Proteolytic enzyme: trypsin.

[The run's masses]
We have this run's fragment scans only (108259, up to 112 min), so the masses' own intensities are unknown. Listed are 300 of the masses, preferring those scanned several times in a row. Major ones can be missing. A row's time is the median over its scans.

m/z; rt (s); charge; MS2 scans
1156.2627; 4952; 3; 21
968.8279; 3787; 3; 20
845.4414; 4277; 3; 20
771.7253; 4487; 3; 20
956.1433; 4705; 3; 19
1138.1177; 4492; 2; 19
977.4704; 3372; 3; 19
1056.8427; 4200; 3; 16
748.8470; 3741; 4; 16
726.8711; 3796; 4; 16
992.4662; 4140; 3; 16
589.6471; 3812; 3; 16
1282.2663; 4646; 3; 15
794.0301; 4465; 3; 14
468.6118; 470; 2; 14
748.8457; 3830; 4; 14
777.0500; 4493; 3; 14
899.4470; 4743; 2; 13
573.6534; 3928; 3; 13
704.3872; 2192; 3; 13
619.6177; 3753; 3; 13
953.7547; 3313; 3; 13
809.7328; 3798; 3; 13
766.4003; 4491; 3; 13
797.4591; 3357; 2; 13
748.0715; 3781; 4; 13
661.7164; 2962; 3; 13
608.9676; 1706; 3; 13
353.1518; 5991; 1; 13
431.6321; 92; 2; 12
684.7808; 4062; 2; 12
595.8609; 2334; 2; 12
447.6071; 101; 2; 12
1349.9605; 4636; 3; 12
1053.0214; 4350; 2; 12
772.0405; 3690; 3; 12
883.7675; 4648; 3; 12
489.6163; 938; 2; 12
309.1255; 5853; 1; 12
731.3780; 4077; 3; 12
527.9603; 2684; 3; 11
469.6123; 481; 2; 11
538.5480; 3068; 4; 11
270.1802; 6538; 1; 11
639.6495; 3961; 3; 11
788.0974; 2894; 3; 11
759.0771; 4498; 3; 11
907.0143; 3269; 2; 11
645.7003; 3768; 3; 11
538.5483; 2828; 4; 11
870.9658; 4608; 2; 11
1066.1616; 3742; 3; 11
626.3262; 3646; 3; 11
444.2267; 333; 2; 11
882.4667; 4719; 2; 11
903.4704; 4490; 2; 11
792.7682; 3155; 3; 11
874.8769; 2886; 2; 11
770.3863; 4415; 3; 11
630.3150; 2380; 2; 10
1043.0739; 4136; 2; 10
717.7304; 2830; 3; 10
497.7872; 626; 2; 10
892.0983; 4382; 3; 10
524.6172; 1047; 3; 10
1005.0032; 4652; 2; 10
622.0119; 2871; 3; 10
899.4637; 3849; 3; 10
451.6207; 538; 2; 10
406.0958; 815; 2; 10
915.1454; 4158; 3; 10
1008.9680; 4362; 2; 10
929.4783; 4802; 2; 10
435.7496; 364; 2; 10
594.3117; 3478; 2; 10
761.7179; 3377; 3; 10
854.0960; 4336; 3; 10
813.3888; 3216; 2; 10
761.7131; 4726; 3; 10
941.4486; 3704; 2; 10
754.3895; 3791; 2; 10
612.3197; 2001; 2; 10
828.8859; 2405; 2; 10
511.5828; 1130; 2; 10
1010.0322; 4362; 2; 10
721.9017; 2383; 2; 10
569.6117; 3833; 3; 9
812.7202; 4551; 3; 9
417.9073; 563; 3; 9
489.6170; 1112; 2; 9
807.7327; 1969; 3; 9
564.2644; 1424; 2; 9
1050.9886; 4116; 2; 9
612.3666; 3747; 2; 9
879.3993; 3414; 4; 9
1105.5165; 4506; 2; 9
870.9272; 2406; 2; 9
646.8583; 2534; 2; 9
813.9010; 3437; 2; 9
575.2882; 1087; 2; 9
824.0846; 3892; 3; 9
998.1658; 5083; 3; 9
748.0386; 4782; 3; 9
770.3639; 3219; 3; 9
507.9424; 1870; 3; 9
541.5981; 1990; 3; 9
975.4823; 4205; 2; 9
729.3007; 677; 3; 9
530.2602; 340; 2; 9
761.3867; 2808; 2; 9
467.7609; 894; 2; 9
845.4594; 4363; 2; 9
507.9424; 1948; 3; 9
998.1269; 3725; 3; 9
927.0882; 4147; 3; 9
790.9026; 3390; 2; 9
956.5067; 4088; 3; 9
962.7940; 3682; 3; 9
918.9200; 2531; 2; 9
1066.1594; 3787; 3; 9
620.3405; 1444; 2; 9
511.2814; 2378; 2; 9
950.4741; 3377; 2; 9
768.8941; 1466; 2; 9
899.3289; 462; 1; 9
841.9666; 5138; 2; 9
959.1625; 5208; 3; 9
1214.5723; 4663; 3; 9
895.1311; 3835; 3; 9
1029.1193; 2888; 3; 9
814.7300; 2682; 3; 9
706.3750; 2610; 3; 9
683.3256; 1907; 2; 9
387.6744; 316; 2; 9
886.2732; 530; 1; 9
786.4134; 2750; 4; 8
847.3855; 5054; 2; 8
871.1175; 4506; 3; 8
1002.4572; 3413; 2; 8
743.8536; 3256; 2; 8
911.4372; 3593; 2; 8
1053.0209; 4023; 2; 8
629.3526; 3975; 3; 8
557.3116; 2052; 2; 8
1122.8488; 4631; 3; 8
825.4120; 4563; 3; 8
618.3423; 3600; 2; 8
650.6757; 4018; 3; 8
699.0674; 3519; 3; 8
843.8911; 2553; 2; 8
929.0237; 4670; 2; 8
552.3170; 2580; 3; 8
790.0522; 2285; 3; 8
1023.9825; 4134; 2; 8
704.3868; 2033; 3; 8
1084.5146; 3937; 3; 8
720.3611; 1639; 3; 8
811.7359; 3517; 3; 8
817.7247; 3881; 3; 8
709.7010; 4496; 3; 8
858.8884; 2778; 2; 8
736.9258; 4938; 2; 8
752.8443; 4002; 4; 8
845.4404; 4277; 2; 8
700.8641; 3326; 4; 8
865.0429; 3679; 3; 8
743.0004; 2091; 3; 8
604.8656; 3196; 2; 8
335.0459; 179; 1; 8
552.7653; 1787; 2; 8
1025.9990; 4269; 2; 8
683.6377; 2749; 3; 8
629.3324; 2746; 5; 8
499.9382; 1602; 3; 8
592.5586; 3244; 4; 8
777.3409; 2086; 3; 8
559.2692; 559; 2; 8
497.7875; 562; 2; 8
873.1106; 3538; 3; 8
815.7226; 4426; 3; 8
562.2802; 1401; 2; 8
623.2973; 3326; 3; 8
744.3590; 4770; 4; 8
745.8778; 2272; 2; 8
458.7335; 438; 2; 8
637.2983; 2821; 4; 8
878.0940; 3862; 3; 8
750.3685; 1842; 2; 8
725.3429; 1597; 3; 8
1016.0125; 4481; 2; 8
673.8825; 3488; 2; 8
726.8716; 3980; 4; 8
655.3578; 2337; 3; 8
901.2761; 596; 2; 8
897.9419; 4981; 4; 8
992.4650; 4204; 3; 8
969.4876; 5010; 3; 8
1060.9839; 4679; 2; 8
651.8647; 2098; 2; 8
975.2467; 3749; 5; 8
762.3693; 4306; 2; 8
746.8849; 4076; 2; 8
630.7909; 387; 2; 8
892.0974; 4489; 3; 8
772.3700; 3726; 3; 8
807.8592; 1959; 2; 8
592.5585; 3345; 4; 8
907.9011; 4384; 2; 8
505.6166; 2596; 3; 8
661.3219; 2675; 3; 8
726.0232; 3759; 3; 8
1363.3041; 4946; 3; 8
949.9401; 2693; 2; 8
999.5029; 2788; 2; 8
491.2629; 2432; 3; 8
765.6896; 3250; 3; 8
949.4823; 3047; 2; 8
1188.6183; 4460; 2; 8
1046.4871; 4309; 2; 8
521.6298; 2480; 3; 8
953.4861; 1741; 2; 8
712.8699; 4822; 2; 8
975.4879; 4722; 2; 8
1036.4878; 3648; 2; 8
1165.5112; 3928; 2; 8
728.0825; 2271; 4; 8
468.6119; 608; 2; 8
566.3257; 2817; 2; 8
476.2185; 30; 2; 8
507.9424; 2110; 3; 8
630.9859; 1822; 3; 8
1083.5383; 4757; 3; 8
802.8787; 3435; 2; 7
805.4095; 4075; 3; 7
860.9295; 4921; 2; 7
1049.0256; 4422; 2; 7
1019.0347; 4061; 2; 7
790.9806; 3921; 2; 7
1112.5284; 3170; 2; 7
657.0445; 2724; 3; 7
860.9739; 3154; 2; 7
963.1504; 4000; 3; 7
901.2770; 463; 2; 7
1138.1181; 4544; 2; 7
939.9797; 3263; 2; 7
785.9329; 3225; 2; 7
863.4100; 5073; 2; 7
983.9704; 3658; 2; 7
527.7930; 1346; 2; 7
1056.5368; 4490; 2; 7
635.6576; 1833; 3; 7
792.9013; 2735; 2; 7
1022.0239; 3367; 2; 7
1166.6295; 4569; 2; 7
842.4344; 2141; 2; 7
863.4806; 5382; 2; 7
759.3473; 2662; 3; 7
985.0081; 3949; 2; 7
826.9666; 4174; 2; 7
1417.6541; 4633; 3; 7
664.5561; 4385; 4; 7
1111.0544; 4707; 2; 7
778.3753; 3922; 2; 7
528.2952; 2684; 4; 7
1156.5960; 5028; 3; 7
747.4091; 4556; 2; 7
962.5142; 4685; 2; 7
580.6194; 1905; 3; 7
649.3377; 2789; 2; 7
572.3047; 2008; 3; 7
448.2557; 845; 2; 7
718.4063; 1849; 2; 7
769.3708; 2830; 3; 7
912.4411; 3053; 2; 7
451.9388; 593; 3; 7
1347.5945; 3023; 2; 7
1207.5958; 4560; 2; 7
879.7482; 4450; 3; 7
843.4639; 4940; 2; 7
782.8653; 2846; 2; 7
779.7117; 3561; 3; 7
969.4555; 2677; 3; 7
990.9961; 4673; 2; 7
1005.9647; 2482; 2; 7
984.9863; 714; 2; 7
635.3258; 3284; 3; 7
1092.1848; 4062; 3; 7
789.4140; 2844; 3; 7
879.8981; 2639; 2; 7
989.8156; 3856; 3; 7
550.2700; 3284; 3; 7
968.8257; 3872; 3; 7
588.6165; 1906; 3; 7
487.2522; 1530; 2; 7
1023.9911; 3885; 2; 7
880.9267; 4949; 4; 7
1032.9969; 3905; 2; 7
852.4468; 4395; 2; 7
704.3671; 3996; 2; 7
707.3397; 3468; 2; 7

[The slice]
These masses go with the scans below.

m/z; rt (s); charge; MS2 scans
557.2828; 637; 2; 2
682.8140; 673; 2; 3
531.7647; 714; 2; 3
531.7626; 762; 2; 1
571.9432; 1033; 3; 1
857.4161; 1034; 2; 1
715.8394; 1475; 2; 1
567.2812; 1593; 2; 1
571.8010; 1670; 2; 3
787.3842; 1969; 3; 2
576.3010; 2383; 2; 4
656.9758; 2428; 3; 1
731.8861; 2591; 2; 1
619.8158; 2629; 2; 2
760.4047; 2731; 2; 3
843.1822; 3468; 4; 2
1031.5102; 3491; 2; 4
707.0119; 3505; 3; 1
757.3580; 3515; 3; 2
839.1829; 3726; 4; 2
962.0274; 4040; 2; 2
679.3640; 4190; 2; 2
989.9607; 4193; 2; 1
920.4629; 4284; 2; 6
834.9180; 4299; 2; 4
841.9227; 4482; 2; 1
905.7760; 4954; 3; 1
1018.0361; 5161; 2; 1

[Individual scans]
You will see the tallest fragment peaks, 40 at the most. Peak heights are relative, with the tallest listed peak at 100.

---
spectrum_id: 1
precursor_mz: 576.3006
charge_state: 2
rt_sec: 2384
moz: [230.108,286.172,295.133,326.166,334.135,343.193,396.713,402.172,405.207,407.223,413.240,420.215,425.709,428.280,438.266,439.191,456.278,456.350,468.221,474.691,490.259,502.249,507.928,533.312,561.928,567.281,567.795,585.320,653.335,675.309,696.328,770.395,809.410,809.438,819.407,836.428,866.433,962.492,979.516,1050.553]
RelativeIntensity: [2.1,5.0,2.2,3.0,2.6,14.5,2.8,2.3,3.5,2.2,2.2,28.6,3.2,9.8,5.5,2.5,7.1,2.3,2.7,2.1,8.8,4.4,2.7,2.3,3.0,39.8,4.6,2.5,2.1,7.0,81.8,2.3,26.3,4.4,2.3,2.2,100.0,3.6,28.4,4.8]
Sequence: TALGIEFGSTR (almost certain)
Assigned peaks: 420.215 = y4; 567.281 = y5; 696.328 = y6; 809.410 = y7; 405.207 = y7^2; 866.433 = y8; 979.516 = y9; 490.259 = y9^2; 1050.553 = y10; 286.172 = b3; 343.193 = b4; 456.278 = b5; 585.320 = b6; 962.492 = y9-NH3; 438.266 = b5-H2O; 567.795 = precursor-NH3^2; 334.135 = int EFG; 413.240 = int LGIE

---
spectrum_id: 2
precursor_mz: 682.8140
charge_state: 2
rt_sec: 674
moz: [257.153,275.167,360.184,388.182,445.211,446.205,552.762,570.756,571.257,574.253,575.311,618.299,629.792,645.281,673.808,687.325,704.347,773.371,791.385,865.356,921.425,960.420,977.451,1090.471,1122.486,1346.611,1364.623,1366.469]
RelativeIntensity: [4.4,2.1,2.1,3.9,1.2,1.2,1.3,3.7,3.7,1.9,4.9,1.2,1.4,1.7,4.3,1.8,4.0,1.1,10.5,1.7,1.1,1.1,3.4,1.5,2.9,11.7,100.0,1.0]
Sequence: [Gln->pyro-Glu]-QLYGESEGKENK (almost certain)
Assigned peaks: 575.311 = y5; 704.347 = y6; 791.385 = y7; 977.451 = y9; 570.756 = y10^2; 388.182 = b3; 445.211 = b4; 574.253 = b5; 687.325 = y6-NH3; 773.371 = y7-H2O; 960.420 = y9-NH3; 1122.486 = y10-H2O; 618.299 = y11-H2O^2; 360.184 = a3; 673.808 = precursor-H2O^2; 1364.623 = precursor; 571.257 = y10^2+i

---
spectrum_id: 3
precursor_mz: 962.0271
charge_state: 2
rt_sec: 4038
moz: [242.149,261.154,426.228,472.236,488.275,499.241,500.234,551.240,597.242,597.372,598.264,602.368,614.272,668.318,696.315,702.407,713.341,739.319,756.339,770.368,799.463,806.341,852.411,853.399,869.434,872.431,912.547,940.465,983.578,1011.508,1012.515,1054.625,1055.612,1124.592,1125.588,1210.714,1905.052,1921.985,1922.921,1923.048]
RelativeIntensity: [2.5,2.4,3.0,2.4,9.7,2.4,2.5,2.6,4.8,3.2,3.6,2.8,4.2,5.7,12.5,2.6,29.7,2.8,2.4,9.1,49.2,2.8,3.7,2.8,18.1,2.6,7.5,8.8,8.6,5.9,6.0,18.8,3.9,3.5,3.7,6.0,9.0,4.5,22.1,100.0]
Sequence: ALGEENVGVAALPTINIGGK (almost certain)
Assigned peaks: 261.154 = y3; 488.275 = y5; 702.407 = y7; 799.463 = y8; 912.547 = y9; 983.578 = y10; 1054.625 = y11; 1210.714 = y13; 242.149 = b3; 500.234 = b5; 614.272 = b6; 713.341 = b7; 770.368 = b8; 869.434 = b9; 940.465 = b10; 1011.508 = b11; 1124.592 = b12; 597.242 = b6-NH3; 696.315 = b7-NH3; 852.411 = b9-NH3; 472.236 = a5; 1923.048 = precursor; 1012.515 = b11+i; 1125.588 = b12+i

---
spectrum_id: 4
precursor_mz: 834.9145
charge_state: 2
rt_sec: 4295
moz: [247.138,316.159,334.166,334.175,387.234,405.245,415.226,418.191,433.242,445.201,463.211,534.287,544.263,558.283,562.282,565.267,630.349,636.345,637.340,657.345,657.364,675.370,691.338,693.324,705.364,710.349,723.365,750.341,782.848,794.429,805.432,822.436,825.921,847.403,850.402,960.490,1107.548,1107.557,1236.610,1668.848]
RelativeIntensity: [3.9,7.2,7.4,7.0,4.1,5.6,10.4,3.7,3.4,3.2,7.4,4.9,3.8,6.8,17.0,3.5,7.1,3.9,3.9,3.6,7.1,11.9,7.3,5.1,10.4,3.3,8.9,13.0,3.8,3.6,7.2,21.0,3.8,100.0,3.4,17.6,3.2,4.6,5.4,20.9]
Sequence: VFSVEFLPGQFDQR (almost certain)
Assigned peaks: 565.267 = y4; 693.324 = y5; 750.341 = y6; 847.403 = y7; 960.490 = y8; 1107.557 = y9; 1236.610 = y10; 334.175 = b3; 433.242 = b4; 562.282 = b5; 822.436 = b7; 316.159 = b3-H2O; 691.338 = b6-H2O; 405.245 = a4; 534.287 = a5; 825.921 = precursor-H2O^2

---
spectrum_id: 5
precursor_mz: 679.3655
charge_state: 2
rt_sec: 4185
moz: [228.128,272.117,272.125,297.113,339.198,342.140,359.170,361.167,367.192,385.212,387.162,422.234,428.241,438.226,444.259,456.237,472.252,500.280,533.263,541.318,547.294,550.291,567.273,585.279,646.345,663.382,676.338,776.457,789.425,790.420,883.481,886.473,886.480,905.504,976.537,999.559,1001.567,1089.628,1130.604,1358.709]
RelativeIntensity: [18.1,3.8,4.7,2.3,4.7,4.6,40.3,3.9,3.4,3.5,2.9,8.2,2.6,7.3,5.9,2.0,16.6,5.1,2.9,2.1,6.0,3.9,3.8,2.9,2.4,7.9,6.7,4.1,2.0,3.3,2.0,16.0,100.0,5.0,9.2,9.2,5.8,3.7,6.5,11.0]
Sequence: LNMLPIEC[Carbamidomethyl]IVR (almost certain)
Assigned peaks: 547.294 = y4; 676.338 = y5; 789.425 = y6; 886.480 = y7; 999.559 = y8; 500.280 = y8^2; 1130.604 = y9; 228.128 = b2; 359.170 = b3; 472.252 = b4; 342.140 = b3-NH3; 444.259 = a4

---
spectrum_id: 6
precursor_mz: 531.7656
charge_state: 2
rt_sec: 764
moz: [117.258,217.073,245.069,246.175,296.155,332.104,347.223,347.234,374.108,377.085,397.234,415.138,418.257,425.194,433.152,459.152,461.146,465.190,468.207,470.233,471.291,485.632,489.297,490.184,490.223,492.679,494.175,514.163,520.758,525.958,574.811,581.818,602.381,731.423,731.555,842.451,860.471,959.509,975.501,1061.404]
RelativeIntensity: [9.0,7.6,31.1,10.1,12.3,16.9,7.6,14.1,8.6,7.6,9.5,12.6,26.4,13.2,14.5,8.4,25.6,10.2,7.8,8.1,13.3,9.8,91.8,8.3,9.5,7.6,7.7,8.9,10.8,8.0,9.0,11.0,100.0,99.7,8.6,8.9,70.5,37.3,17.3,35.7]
Sequence: SDEEIAATVK (almost certain)
Assigned peaks: 246.175 = y2; 347.234 = y3; 418.257 = y4; 489.297 = y5; 602.381 = y6; 731.423 = y7; 860.471 = y8; 975.501 = y9; 332.104 = b3; 461.146 = b4; 471.291 = y5-H2O; 842.451 = y8-H2O; 433.152 = a4

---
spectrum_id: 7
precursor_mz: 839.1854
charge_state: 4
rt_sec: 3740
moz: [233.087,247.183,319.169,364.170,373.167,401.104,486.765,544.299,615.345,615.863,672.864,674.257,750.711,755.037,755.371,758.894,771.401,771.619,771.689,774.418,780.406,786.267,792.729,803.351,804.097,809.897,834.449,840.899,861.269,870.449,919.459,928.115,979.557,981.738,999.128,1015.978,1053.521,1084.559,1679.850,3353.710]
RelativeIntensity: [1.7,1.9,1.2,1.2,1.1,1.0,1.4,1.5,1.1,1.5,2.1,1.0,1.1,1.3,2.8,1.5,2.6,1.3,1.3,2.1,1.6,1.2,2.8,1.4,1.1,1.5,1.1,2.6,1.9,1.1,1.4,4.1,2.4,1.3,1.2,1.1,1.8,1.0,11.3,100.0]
Sequence: VVLGIRPEDIHDSQMFLETSPSKPMNSVVK (about even)
Assigned peaks: 774.418 = y7; 758.894 = y14^2; 979.557 = b9; 615.345 = b11^2; 672.864 = b12^2; 780.406 = b14^2; 919.459 = b16^2; 486.765 = y9-NH3^2; 771.401 = b14-H2O^2; 3353.710 = precursor

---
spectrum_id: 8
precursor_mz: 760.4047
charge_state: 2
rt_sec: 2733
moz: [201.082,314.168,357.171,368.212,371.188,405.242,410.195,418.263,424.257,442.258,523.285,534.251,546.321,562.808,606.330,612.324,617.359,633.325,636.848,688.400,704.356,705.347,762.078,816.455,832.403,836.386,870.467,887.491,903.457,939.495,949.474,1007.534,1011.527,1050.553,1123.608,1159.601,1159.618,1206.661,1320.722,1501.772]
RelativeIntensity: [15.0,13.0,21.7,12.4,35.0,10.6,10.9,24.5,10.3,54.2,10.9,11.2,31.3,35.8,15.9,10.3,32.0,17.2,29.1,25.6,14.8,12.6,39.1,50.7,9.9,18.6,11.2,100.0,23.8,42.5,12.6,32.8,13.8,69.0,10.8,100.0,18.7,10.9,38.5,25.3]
Sequence: AELGVYAQAAQASLK (almost certain)
Assigned peaks: 418.263 = y4; 546.321 = y5; 617.359 = y6; 688.400 = y7; 816.455 = y8; 887.491 = y9; 1050.553 = y10; 1206.661 = y12; 314.168 = b3; 371.188 = b4; 633.325 = b6; 704.356 = b7; 832.403 = b8; 903.457 = b9; 870.467 = y9-NH3

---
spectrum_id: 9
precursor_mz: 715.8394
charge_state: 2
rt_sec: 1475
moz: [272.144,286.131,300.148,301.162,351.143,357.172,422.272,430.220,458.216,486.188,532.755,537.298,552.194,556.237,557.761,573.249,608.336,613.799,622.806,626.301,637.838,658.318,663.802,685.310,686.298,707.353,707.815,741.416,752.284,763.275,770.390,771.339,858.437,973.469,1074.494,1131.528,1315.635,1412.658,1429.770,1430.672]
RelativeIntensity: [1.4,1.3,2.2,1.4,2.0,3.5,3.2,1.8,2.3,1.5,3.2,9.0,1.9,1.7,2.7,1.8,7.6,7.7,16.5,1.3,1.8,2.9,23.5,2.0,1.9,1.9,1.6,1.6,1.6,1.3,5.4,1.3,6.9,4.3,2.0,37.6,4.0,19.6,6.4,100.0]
Sequence: DAIGTDSYADFKK (almost certain)
Assigned peaks: 422.272 = y3; 537.298 = y4; 608.336 = y5; 858.437 = y7; 973.469 = y8; 1074.494 = y9; 1131.528 = y10; 622.806 = y11^2; 1315.635 = y12; 658.318 = y12^2; 300.148 = b3; 357.172 = b4; 458.216 = b5; 573.249 = b6; 557.761 = y10-NH3^2; 613.799 = y11-H2O^2; 1430.672 = precursor

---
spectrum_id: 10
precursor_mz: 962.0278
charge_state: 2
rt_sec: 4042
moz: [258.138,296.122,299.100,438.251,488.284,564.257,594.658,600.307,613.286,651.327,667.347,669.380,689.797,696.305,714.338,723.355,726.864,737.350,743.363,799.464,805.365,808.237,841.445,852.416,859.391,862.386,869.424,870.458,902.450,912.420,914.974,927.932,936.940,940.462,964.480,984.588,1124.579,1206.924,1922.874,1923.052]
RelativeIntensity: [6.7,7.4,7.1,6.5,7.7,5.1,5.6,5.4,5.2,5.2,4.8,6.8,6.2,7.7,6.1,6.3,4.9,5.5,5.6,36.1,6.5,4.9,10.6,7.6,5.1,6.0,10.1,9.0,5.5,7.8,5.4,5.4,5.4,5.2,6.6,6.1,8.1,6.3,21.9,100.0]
The same precursor as scan 3 and at about the same time. The peaks in common include scan 3's b9, b10, b12, y5 and y8.
Sequence: ALGEENVGVAALPTINIGGK (about even)
Assigned peaks: 488.284 = y5; 799.464 = y8; 841.445 = y17^2; 869.424 = b9; 940.462 = b10; 1124.579 = b12; 696.305 = b7-NH3

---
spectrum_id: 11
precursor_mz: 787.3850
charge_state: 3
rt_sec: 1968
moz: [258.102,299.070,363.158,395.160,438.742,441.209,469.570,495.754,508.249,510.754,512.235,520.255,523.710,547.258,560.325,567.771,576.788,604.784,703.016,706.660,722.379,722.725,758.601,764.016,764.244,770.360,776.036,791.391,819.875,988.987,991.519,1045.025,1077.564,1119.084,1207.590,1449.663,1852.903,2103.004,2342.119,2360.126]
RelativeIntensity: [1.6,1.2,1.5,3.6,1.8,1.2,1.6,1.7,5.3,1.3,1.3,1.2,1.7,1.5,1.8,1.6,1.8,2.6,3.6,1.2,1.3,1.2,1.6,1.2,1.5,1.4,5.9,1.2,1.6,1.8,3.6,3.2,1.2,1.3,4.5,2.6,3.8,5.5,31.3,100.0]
Sequence: EQHITITAGSNMSDSDIDKAVK (highly likely)
Assigned peaks: 560.325 = y5; 495.754 = y9^2; 604.784 = y11^2; 819.875 = y16^2; 1852.903 = y18; 2103.004 = y20; 258.102 = b2; 395.160 = b3; 508.249 = b4; 722.379 = b6; 576.788 = b11^2; 1449.663 = y14-NH3; 510.754 = b10-H2O^2; 567.771 = b11-H2O^2; 2360.126 = precursor

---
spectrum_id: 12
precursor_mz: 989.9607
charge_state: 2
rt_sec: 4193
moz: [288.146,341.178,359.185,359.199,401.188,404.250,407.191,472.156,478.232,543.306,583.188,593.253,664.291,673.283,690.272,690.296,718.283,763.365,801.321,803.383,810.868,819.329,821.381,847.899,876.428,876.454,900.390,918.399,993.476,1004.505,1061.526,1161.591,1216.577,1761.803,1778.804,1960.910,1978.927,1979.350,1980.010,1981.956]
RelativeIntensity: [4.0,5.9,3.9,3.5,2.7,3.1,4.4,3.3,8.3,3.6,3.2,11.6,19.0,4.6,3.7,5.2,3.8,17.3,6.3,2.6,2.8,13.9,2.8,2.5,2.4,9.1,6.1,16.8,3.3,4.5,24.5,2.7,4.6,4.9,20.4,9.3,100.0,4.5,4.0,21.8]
Sequence: SISASDEEVGQLVADAMEK (almost certain)
Assigned peaks: 407.191 = y3; 478.232 = y4; 593.253 = y5; 664.291 = y6; 763.365 = y7; 876.454 = y8; 1004.505 = y9; 1061.526 = y10; 810.868 = y15^2; 1778.804 = y17; 359.199 = b4; 690.296 = b7; 819.329 = b8; 918.399 = b9; 1216.577 = b12; 1761.803 = y17-NH3; 341.178 = b4-H2O; 801.321 = b8-H2O; 900.390 = b9-H2O; 1978.927 = precursor

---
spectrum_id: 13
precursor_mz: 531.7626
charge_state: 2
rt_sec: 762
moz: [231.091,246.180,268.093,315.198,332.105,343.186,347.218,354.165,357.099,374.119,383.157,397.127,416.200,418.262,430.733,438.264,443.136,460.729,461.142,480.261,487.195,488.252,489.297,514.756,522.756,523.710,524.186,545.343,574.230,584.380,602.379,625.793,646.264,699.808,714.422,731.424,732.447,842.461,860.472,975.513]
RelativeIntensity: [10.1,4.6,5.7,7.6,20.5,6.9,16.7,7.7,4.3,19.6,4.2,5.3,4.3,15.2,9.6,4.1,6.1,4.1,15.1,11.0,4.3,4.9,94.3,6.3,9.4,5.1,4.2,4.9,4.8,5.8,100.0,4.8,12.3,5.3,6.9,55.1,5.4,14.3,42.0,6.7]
Same precursor as scan 6 and at about the same time. The peaks in common include that scan's b4, y2, y4, y5, y6, y7, y8 and y9.
Sequence: SDEEIAATVK (almost certain)
Assigned peaks: 246.180 = y2; 418.262 = y4; 489.297 = y5; 602.379 = y6; 731.424 = y7; 860.472 = y8; 430.733 = y8^2; 975.513 = y9; 488.252 = y9^2; 332.105 = b3; 461.142 = b4; 574.230 = b5; 584.380 = y6-H2O; 842.461 = y8-H2O; 443.136 = b4-H2O; 522.756 = precursor-H2O^2; 374.119 = int DEE

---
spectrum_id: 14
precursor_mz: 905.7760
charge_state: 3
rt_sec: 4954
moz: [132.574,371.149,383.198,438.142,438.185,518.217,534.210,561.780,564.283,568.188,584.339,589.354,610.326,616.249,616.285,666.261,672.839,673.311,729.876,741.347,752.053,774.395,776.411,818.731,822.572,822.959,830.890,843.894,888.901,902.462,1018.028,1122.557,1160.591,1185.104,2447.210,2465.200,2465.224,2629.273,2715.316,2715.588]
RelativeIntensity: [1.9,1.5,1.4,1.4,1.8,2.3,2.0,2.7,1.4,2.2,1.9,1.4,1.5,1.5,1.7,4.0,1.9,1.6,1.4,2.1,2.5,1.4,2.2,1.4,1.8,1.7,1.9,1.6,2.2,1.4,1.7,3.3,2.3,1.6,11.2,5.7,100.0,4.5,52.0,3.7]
Sequence: SYPDAFTDLKDININWDDFGKLK (about even)
Assigned peaks: 1122.557 = y9; 561.780 = y9^2; 1018.028 = y17^2; 2465.224 = y21; 534.210 = b5; 2447.210 = y21-H2O; 2715.316 = precursor

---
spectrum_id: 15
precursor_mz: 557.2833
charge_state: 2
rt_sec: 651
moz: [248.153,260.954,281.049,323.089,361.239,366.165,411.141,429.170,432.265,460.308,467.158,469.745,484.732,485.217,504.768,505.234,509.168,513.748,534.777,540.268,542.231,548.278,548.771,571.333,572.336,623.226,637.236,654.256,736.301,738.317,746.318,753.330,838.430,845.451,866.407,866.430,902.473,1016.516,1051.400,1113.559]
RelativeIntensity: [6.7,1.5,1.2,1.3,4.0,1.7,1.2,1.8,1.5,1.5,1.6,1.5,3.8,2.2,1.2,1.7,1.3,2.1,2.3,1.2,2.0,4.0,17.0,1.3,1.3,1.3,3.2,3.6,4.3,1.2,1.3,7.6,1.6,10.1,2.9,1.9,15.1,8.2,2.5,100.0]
Sequence: PNGPC[Carbamidomethyl]QVITK (almost certain)
Assigned peaks: 361.239 = y3; 460.308 = y4; 845.451 = y7; 902.473 = y8; 1016.516 = y9; 654.256 = b6; 753.330 = b7; 866.430 = b8; 571.333 = y5-NH3; 509.168 = b5-NH3; 637.236 = b6-NH3; 736.301 = b7-NH3; 548.278 = precursor-H2O^2; 548.771 = precursor-NH3^2; 1113.559 = precursor; 485.217 = int PC[Carbamidomethyl]QV

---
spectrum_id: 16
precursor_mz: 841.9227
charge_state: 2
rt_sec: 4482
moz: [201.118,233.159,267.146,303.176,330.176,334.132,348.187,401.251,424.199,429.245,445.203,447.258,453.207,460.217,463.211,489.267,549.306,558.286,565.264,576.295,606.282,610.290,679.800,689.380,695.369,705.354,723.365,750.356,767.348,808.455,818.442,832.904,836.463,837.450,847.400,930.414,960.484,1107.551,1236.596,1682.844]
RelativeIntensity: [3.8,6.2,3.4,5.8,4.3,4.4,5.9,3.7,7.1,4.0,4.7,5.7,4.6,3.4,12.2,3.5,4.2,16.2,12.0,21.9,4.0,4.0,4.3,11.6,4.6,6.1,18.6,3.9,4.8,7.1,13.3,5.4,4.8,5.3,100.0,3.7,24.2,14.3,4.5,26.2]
Sequence: unknown

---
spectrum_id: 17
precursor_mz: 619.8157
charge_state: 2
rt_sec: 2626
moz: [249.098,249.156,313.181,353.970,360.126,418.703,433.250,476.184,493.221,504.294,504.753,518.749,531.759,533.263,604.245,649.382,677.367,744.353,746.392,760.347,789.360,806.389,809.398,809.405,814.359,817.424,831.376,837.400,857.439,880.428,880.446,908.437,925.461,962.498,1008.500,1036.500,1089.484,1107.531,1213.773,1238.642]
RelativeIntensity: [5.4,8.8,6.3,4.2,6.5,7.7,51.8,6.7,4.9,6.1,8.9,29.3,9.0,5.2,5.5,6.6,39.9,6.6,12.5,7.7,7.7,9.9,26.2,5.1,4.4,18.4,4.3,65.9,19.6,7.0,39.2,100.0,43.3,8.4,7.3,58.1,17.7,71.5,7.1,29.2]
Sequence: LYRPFC[Carbamidomethyl]AQAL (almost certain)
Assigned peaks: 806.389 = y7; 962.498 = y8; 433.250 = b3; 677.367 = b5; 837.400 = b6; 908.437 = b7; 1036.500 = b8; 518.749 = b8^2; 1107.531 = b9; 789.360 = y7-NH3; 249.156 = a2; 809.405 = a6; 880.446 = a7; 1008.500 = a8

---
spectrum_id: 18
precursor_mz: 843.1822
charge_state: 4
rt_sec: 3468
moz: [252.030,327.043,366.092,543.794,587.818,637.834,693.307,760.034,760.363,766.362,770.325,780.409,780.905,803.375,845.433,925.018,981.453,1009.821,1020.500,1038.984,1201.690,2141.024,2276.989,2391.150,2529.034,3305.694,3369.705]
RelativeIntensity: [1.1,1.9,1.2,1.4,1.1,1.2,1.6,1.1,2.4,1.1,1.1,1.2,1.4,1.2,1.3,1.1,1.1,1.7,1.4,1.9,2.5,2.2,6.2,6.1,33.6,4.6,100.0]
Sequence: VVLGIRPEDIHDSQM[Oxidation]FLETSPSKPMNSVVK (about even)
Assigned peaks: 543.794 = y10^2; 637.834 = y12^2; 2141.024 = y19; 760.034 = y20^3; 2391.150 = y21; 780.409 = b14^2; 845.433 = b15-NH3^2; 3369.705 = precursor; 760.363 = y20^3+i; 780.905 = b14^2+i

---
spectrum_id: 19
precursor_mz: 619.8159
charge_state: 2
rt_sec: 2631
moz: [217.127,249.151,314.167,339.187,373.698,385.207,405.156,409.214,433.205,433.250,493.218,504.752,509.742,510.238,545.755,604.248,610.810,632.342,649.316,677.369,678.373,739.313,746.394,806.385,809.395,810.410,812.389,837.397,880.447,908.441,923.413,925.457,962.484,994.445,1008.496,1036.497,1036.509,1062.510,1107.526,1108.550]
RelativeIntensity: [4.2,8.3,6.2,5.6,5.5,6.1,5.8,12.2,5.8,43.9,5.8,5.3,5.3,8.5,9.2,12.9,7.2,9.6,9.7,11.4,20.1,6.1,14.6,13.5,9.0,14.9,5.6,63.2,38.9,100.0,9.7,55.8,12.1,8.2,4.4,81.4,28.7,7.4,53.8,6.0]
Same precursor as scan 17 and at about the same time. Recurring here: that scan's b3, b5, b6, b7, b8, b9, y7 and y8.
Sequence: LYRPFC[Carbamidomethyl]AQAL (almost certain)
Assigned peaks: 806.385 = y7; 962.484 = y8; 433.250 = b3; 677.369 = b5; 339.187 = b5^2; 837.397 = b6; 908.441 = b7; 1036.509 = b8; 1107.526 = b9; 314.167 = y3-NH3; 385.207 = y4-NH3; 509.742 = b8-H2O^2; 510.238 = b8-NH3^2; 545.755 = b9-NH3^2; 1008.496 = a8; 610.810 = precursor-H2O^2; 405.156 = int PFC[Carbamidomethyl]; 604.248 = int PFC[Carbamidomethyl]AQ

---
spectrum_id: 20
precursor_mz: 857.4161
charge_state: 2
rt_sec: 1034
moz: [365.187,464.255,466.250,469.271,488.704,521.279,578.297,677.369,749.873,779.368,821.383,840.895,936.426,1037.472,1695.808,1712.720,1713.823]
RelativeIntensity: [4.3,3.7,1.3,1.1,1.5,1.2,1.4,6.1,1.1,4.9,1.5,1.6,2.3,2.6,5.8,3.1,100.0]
Sequence: GVHAVNVTDNQSSVMR (highly likely)
Assigned peaks: 821.383 = y7; 936.426 = y8; 1037.472 = y9; 779.368 = y14^2; 365.187 = b4; 464.255 = b5; 578.297 = b6; 677.369 = b7; 1713.823 = precursor

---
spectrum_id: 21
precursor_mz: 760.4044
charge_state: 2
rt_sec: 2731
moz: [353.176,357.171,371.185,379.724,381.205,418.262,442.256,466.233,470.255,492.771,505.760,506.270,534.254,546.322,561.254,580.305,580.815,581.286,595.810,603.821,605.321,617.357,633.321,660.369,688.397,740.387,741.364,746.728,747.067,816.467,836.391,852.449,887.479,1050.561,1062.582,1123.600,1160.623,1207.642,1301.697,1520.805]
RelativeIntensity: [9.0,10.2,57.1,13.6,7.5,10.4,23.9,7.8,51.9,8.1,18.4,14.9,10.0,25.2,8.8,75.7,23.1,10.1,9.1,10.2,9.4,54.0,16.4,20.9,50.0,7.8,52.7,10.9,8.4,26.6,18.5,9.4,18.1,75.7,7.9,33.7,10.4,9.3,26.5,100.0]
Same precursor as scan 8 and at about the same time. Recurring here: that scan's b6, y4, y5, y6, y7, y8, y9 and y10.
Sequence: AELGVYAQAAQASLK (almost certain)
Assigned peaks: 418.262 = y4; 546.322 = y5; 617.357 = y6; 688.397 = y7; 816.467 = y8; 887.479 = y9; 1050.561 = y10; 603.821 = y12^2; 660.369 = y13^2; 371.185 = b4; 470.255 = b5; 633.321 = b6; 1301.697 = y13-H2O; 353.176 = b4-H2O; 605.321 = a6

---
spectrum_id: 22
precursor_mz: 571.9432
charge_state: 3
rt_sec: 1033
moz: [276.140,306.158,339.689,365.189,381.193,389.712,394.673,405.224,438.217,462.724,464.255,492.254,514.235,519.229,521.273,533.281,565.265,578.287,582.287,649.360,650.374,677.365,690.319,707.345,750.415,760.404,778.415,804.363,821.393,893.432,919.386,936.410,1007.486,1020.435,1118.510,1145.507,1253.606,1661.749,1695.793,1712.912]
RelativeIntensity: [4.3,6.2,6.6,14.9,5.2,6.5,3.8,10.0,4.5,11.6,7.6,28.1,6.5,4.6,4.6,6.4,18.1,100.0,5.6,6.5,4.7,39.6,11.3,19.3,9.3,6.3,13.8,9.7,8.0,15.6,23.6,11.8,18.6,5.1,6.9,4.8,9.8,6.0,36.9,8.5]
The same neutral mass as scan 20, in a different charge state and at about the same time. Shared peaks include scan 20's b4, b5, b7, y7 and y8.
Sequence: GVHAVNVTDNQSSVMR (almost certain)
Assigned peaks: 306.158 = y2; 405.224 = y3; 492.254 = y4; 707.345 = y6; 821.393 = y7; 936.410 = y8; 519.229 = y9^2; 365.189 = b4; 464.255 = b5; 677.365 = b7; 778.415 = b8; 389.712 = b8^2; 893.432 = b9; 1007.486 = b10; 690.319 = y6-NH3; 804.363 = y7-NH3; 919.386 = y8-NH3; 1020.435 = y9-NH3; 276.140 = b3-H2O; 760.404 = b8-H2O; 381.193 = b8-NH3^2; 438.217 = b9-H2O^2; 1118.510 = b11-NH3; 750.415 = a8

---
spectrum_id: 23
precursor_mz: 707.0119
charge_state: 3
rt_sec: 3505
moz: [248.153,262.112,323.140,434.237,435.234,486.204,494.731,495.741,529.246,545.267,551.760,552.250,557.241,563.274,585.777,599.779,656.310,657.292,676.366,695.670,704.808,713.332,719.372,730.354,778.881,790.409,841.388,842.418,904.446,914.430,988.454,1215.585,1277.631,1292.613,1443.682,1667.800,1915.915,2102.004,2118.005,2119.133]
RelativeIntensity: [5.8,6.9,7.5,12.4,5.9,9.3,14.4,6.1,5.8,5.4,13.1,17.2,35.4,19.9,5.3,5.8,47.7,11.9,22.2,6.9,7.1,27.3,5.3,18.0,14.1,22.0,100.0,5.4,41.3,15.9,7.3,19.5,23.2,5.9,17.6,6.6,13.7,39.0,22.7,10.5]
Sequence: [Carbamidomethyl]-AGHYAVGQFNINNLEWTK (about even); AGH[Carbamidomethyl]YAVGQFNINNLEWTK (less likely)
The fragments leave the site open.
Assigned peaks, assuming the first: 434.237 = y3; 563.274 = y4; 676.366 = y5; 790.409 = y6; 904.446 = y7; 323.140 = b3; 486.204 = b4; 557.241 = b5; 656.310 = b6; 713.332 = b7; 841.388 = b8; 988.454 = b9; 494.731 = b9^2; 551.760 = b10^2; 1215.585 = b11; 1443.682 = b13; 778.881 = b14^2; 545.267 = y4-H2O; 1915.915 = y16-H2O; 599.779 = b11-NH3^2; 1667.800 = b15-H2O; 529.246 = a5

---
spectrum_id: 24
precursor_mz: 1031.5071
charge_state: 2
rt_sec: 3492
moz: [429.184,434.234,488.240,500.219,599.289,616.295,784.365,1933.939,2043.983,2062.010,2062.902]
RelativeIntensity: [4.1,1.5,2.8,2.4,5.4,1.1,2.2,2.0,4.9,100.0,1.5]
Sequence: AGHYAVGQFNINNLEWTK (highly likely)
Assigned peaks: 434.234 = y3; 1933.939 = y16; 429.184 = b4; 500.219 = b5; 599.289 = b6; 784.365 = b8

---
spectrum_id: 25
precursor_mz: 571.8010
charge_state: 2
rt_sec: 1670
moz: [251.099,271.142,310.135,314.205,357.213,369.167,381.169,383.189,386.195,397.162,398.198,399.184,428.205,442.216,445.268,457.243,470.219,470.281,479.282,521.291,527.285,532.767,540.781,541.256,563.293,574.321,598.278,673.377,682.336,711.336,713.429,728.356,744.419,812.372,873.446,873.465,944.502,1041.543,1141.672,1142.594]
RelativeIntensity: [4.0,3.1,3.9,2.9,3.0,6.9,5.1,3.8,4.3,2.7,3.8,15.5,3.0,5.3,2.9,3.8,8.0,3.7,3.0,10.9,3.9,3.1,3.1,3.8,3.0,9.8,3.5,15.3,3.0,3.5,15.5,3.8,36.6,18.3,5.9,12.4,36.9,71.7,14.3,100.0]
Sequence: TPAEAVENLAK (almost certain)
Assigned peaks: 445.268 = y4; 574.321 = y5; 673.377 = y6; 744.419 = y7; 873.465 = y8; 944.502 = y9; 1041.543 = y10; 521.291 = y10^2; 399.184 = b4; 470.219 = b5; 812.372 = b8; 314.205 = y3-NH3; 381.169 = b4-H2O; 563.293 = precursor-NH3^2; 1142.594 = precursor

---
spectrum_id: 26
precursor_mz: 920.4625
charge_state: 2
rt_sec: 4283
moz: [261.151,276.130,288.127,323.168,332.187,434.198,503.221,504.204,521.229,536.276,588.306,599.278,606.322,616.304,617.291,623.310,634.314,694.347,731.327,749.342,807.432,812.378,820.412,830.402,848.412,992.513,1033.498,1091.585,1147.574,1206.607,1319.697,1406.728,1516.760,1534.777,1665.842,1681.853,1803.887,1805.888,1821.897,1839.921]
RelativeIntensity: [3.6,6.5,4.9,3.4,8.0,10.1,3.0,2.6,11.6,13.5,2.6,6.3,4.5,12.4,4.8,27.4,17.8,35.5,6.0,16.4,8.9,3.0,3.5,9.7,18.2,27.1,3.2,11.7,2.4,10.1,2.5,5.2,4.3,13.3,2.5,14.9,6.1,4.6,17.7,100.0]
Sequence: SFAAGTIDGVGGLNFTQGK (more likely than not)
Assigned peaks: 332.187 = y3; 694.347 = y6; 807.432 = y7; 1406.728 = y14; 1534.777 = y16; 434.198 = b5; 1033.498 = b12; 1516.760 = y16-H2O; 288.127 = b3-H2O; 1839.921 = precursor

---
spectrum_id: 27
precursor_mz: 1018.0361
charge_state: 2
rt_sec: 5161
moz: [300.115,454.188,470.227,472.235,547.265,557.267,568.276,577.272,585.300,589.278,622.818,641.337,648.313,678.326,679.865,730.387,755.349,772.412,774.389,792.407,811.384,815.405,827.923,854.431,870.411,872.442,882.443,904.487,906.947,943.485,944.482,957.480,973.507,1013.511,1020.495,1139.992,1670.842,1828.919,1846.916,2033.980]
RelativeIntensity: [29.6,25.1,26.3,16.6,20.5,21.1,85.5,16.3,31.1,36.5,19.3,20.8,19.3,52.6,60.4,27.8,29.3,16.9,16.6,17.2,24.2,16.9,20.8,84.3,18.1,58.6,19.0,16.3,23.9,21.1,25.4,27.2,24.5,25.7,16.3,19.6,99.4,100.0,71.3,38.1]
Sequence: SALQNATSVASTLLTTESAVA (highly likely)
Assigned peaks: 577.272 = y6; 678.326 = y7; 904.487 = y9; 585.300 = b6; 872.442 = b9; 943.485 = b10; 1846.916 = b19; 568.276 = b6-NH3; 755.349 = b8-H2O; 854.431 = b9-H2O; 1670.842 = b17-H2O; 1828.919 = b19-H2O

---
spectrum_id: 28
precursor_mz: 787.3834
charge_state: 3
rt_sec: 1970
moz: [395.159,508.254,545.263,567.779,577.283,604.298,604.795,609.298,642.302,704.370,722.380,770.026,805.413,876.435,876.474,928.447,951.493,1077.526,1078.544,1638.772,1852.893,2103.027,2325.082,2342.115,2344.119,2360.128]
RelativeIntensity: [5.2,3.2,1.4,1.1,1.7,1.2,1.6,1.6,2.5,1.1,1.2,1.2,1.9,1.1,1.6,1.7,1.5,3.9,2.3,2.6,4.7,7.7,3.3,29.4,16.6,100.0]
Same precursor as scan 11 and at about the same time. The peaks in common include scan 11's b4, b6, y11^2, y18 and y20.
Sequence: EQHITITAGSNMSDSDIDKAVK (highly likely)
Assigned peaks: 1077.526 = y10; 604.795 = y11^2; 1638.772 = y16; 876.435 = y17^2; 1852.893 = y18; 2103.027 = y20; 508.254 = b4; 609.298 = b5; 722.380 = b6; 951.493 = b9; 642.302 = b12^2; 704.370 = b6-H2O; 805.413 = b7-H2O; 876.474 = b8-H2O; 567.779 = b11-H2O^2; 2360.128 = precursor

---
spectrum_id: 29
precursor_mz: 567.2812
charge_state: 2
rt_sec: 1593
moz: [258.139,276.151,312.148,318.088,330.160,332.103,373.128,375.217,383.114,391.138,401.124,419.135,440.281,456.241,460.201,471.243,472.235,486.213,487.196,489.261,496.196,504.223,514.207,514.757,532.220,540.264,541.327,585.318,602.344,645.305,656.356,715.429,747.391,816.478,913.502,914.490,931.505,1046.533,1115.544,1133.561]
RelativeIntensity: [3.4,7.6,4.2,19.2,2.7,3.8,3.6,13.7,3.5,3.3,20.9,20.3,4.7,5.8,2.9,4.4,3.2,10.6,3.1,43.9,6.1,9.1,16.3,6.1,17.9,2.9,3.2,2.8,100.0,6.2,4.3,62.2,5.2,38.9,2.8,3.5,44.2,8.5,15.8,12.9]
Sequence: SDDTLLNVEK (almost certain)
Assigned peaks: 276.151 = y2; 375.217 = y3; 489.261 = y4; 602.344 = y5; 715.429 = y6; 816.478 = y7; 931.505 = y8; 1046.533 = y9; 318.088 = b3; 419.135 = b4; 532.220 = b5; 645.305 = b6; 258.139 = y2-H2O; 471.243 = y4-H2O; 472.235 = y4-NH3; 585.318 = y5-NH3; 913.502 = y8-H2O; 914.490 = y8-NH3; 514.757 = y9-H2O^2; 401.124 = b4-H2O; 514.207 = b5-H2O; 504.223 = a5; 1133.561 = precursor; 330.160 = int DTL; 332.103 = int DDT; 440.281 = int LLNV; 456.241 = int LNVE

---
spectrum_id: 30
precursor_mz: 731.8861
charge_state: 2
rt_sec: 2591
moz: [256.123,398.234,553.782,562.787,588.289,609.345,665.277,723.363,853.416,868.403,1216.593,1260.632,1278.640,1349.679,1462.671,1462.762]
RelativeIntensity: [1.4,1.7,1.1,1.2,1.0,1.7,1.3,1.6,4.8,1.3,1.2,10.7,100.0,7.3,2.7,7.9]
Sequence: LAPGTGIGC[Carbamidomethyl]TAAFVK (highly likely)
Assigned peaks: 853.416 = y8; 562.787 = y11^2; 1278.640 = y13; 1349.679 = y14; 553.782 = y11-H2O^2; 1260.632 = y13-H2O; 723.363 = precursor-NH3^2

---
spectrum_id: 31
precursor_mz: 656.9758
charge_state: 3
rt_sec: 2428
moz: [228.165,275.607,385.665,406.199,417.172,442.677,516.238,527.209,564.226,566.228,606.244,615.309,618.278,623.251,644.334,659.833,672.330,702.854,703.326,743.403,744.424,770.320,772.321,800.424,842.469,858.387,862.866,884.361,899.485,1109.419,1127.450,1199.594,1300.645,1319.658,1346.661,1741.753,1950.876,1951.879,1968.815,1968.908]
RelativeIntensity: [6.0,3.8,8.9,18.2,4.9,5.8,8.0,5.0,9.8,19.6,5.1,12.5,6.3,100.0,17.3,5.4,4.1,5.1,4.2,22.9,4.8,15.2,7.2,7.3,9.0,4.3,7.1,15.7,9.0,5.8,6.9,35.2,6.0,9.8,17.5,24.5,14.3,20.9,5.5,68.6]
Sequence: VKPGDFVVGGENFGC[Carbamidomethyl]GSSR (almost certain)
Assigned peaks: 406.199 = y4; 566.228 = y5; 623.251 = y6; 770.320 = y7; 385.665 = y7^2; 884.361 = y8; 442.677 = y8^2; 1127.450 = y11; 564.226 = y11^2; 1741.753 = y17; 228.165 = b2; 644.334 = b6; 743.403 = b7; 842.469 = b8; 899.485 = b9; 1199.594 = b12; 1346.661 = b13; 527.209 = y10-NH3^2; 1109.419 = y11-H2O; 862.866 = y17-NH3^2; 1968.908 = precursor; 417.172 = int PGDF; 516.238 = int PGDFV; 615.309 = int PGDFVV

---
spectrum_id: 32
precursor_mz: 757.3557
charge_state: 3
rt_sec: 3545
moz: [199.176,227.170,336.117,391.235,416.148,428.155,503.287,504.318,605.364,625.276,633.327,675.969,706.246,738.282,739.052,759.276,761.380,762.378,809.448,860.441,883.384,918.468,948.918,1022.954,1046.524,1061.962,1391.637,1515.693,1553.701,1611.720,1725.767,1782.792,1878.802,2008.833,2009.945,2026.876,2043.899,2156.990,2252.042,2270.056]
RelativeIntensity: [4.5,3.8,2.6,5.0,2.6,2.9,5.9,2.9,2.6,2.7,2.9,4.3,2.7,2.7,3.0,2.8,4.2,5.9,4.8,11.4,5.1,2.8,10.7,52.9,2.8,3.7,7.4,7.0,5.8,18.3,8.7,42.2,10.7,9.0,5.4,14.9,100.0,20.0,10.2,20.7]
Sequence: IIFNGNGYTDEWVEEAEKR (almost certain)
Assigned peaks: 503.287 = y4; 761.380 = y6; 860.441 = y7; 1046.524 = y8; 1391.637 = y11; 1611.720 = y13; 1725.767 = y14; 1782.792 = y15; 948.918 = y16^2; 2043.899 = y17; 2156.990 = y18; 883.384 = y15-NH3^2; 1878.802 = y16-H2O; 2026.876 = y17-NH3; 2270.056 = precursor

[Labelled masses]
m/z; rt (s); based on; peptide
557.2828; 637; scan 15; PNGPC[Carbamidomethyl]QVITK
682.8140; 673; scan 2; [Gln->pyro-Glu]-QLYGESEGKENK
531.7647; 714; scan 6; SDEEIAATVK
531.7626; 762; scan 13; SDEEIAATVK
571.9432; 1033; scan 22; GVHAVNVTDNQSSVMR
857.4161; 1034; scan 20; GVHAVNVTDNQSSVMR
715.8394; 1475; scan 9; DAIGTDSYADFKK
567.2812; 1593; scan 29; SDDTLLNVEK
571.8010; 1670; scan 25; TPAEAVENLAK
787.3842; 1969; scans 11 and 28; EQHITITAGSNMSDSDIDKAVK
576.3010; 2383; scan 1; TALGIEFGSTR
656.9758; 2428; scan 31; VKPGDFVVGGENFGC[Carbamidomethyl]GSSR
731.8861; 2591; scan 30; LAPGTGIGC[Carbamidomethyl]TAAFVK
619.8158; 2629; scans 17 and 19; LYRPFC[Carbamidomethyl]AQAL
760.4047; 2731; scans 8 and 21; AELGVYAQAAQASLK
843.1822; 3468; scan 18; VVLGIRPEDIHDSQM[Oxidation]FLETSPSKPMNSVVK (uncertain)
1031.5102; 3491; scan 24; AGHYAVGQFNINNLEWTK
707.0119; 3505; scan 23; [Carbamidomethyl]-AGHYAVGQFNINNLEWTK (uncertain)
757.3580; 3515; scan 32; IIFNGNGYTDEWVEEAEKR
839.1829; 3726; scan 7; VVLGIRPEDIHDSQMFLETSPSKPMNSVVK (uncertain)
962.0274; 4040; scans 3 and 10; ALGEENVGVAALPTINIGGK
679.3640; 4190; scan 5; LNMLPIEC[Carbamidomethyl]IVR
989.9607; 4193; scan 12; SISASDEEVGQLVADAMEK
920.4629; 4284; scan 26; SFAAGTIDGVGGLNFTQGK (uncertain)
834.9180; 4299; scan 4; VFSVEFLPGQFDQR
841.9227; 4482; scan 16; no label
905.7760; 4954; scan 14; SYPDAFTDLKDININWDDFGKLK (only a guess)
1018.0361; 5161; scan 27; SALQNATSVASTLLTTESAVA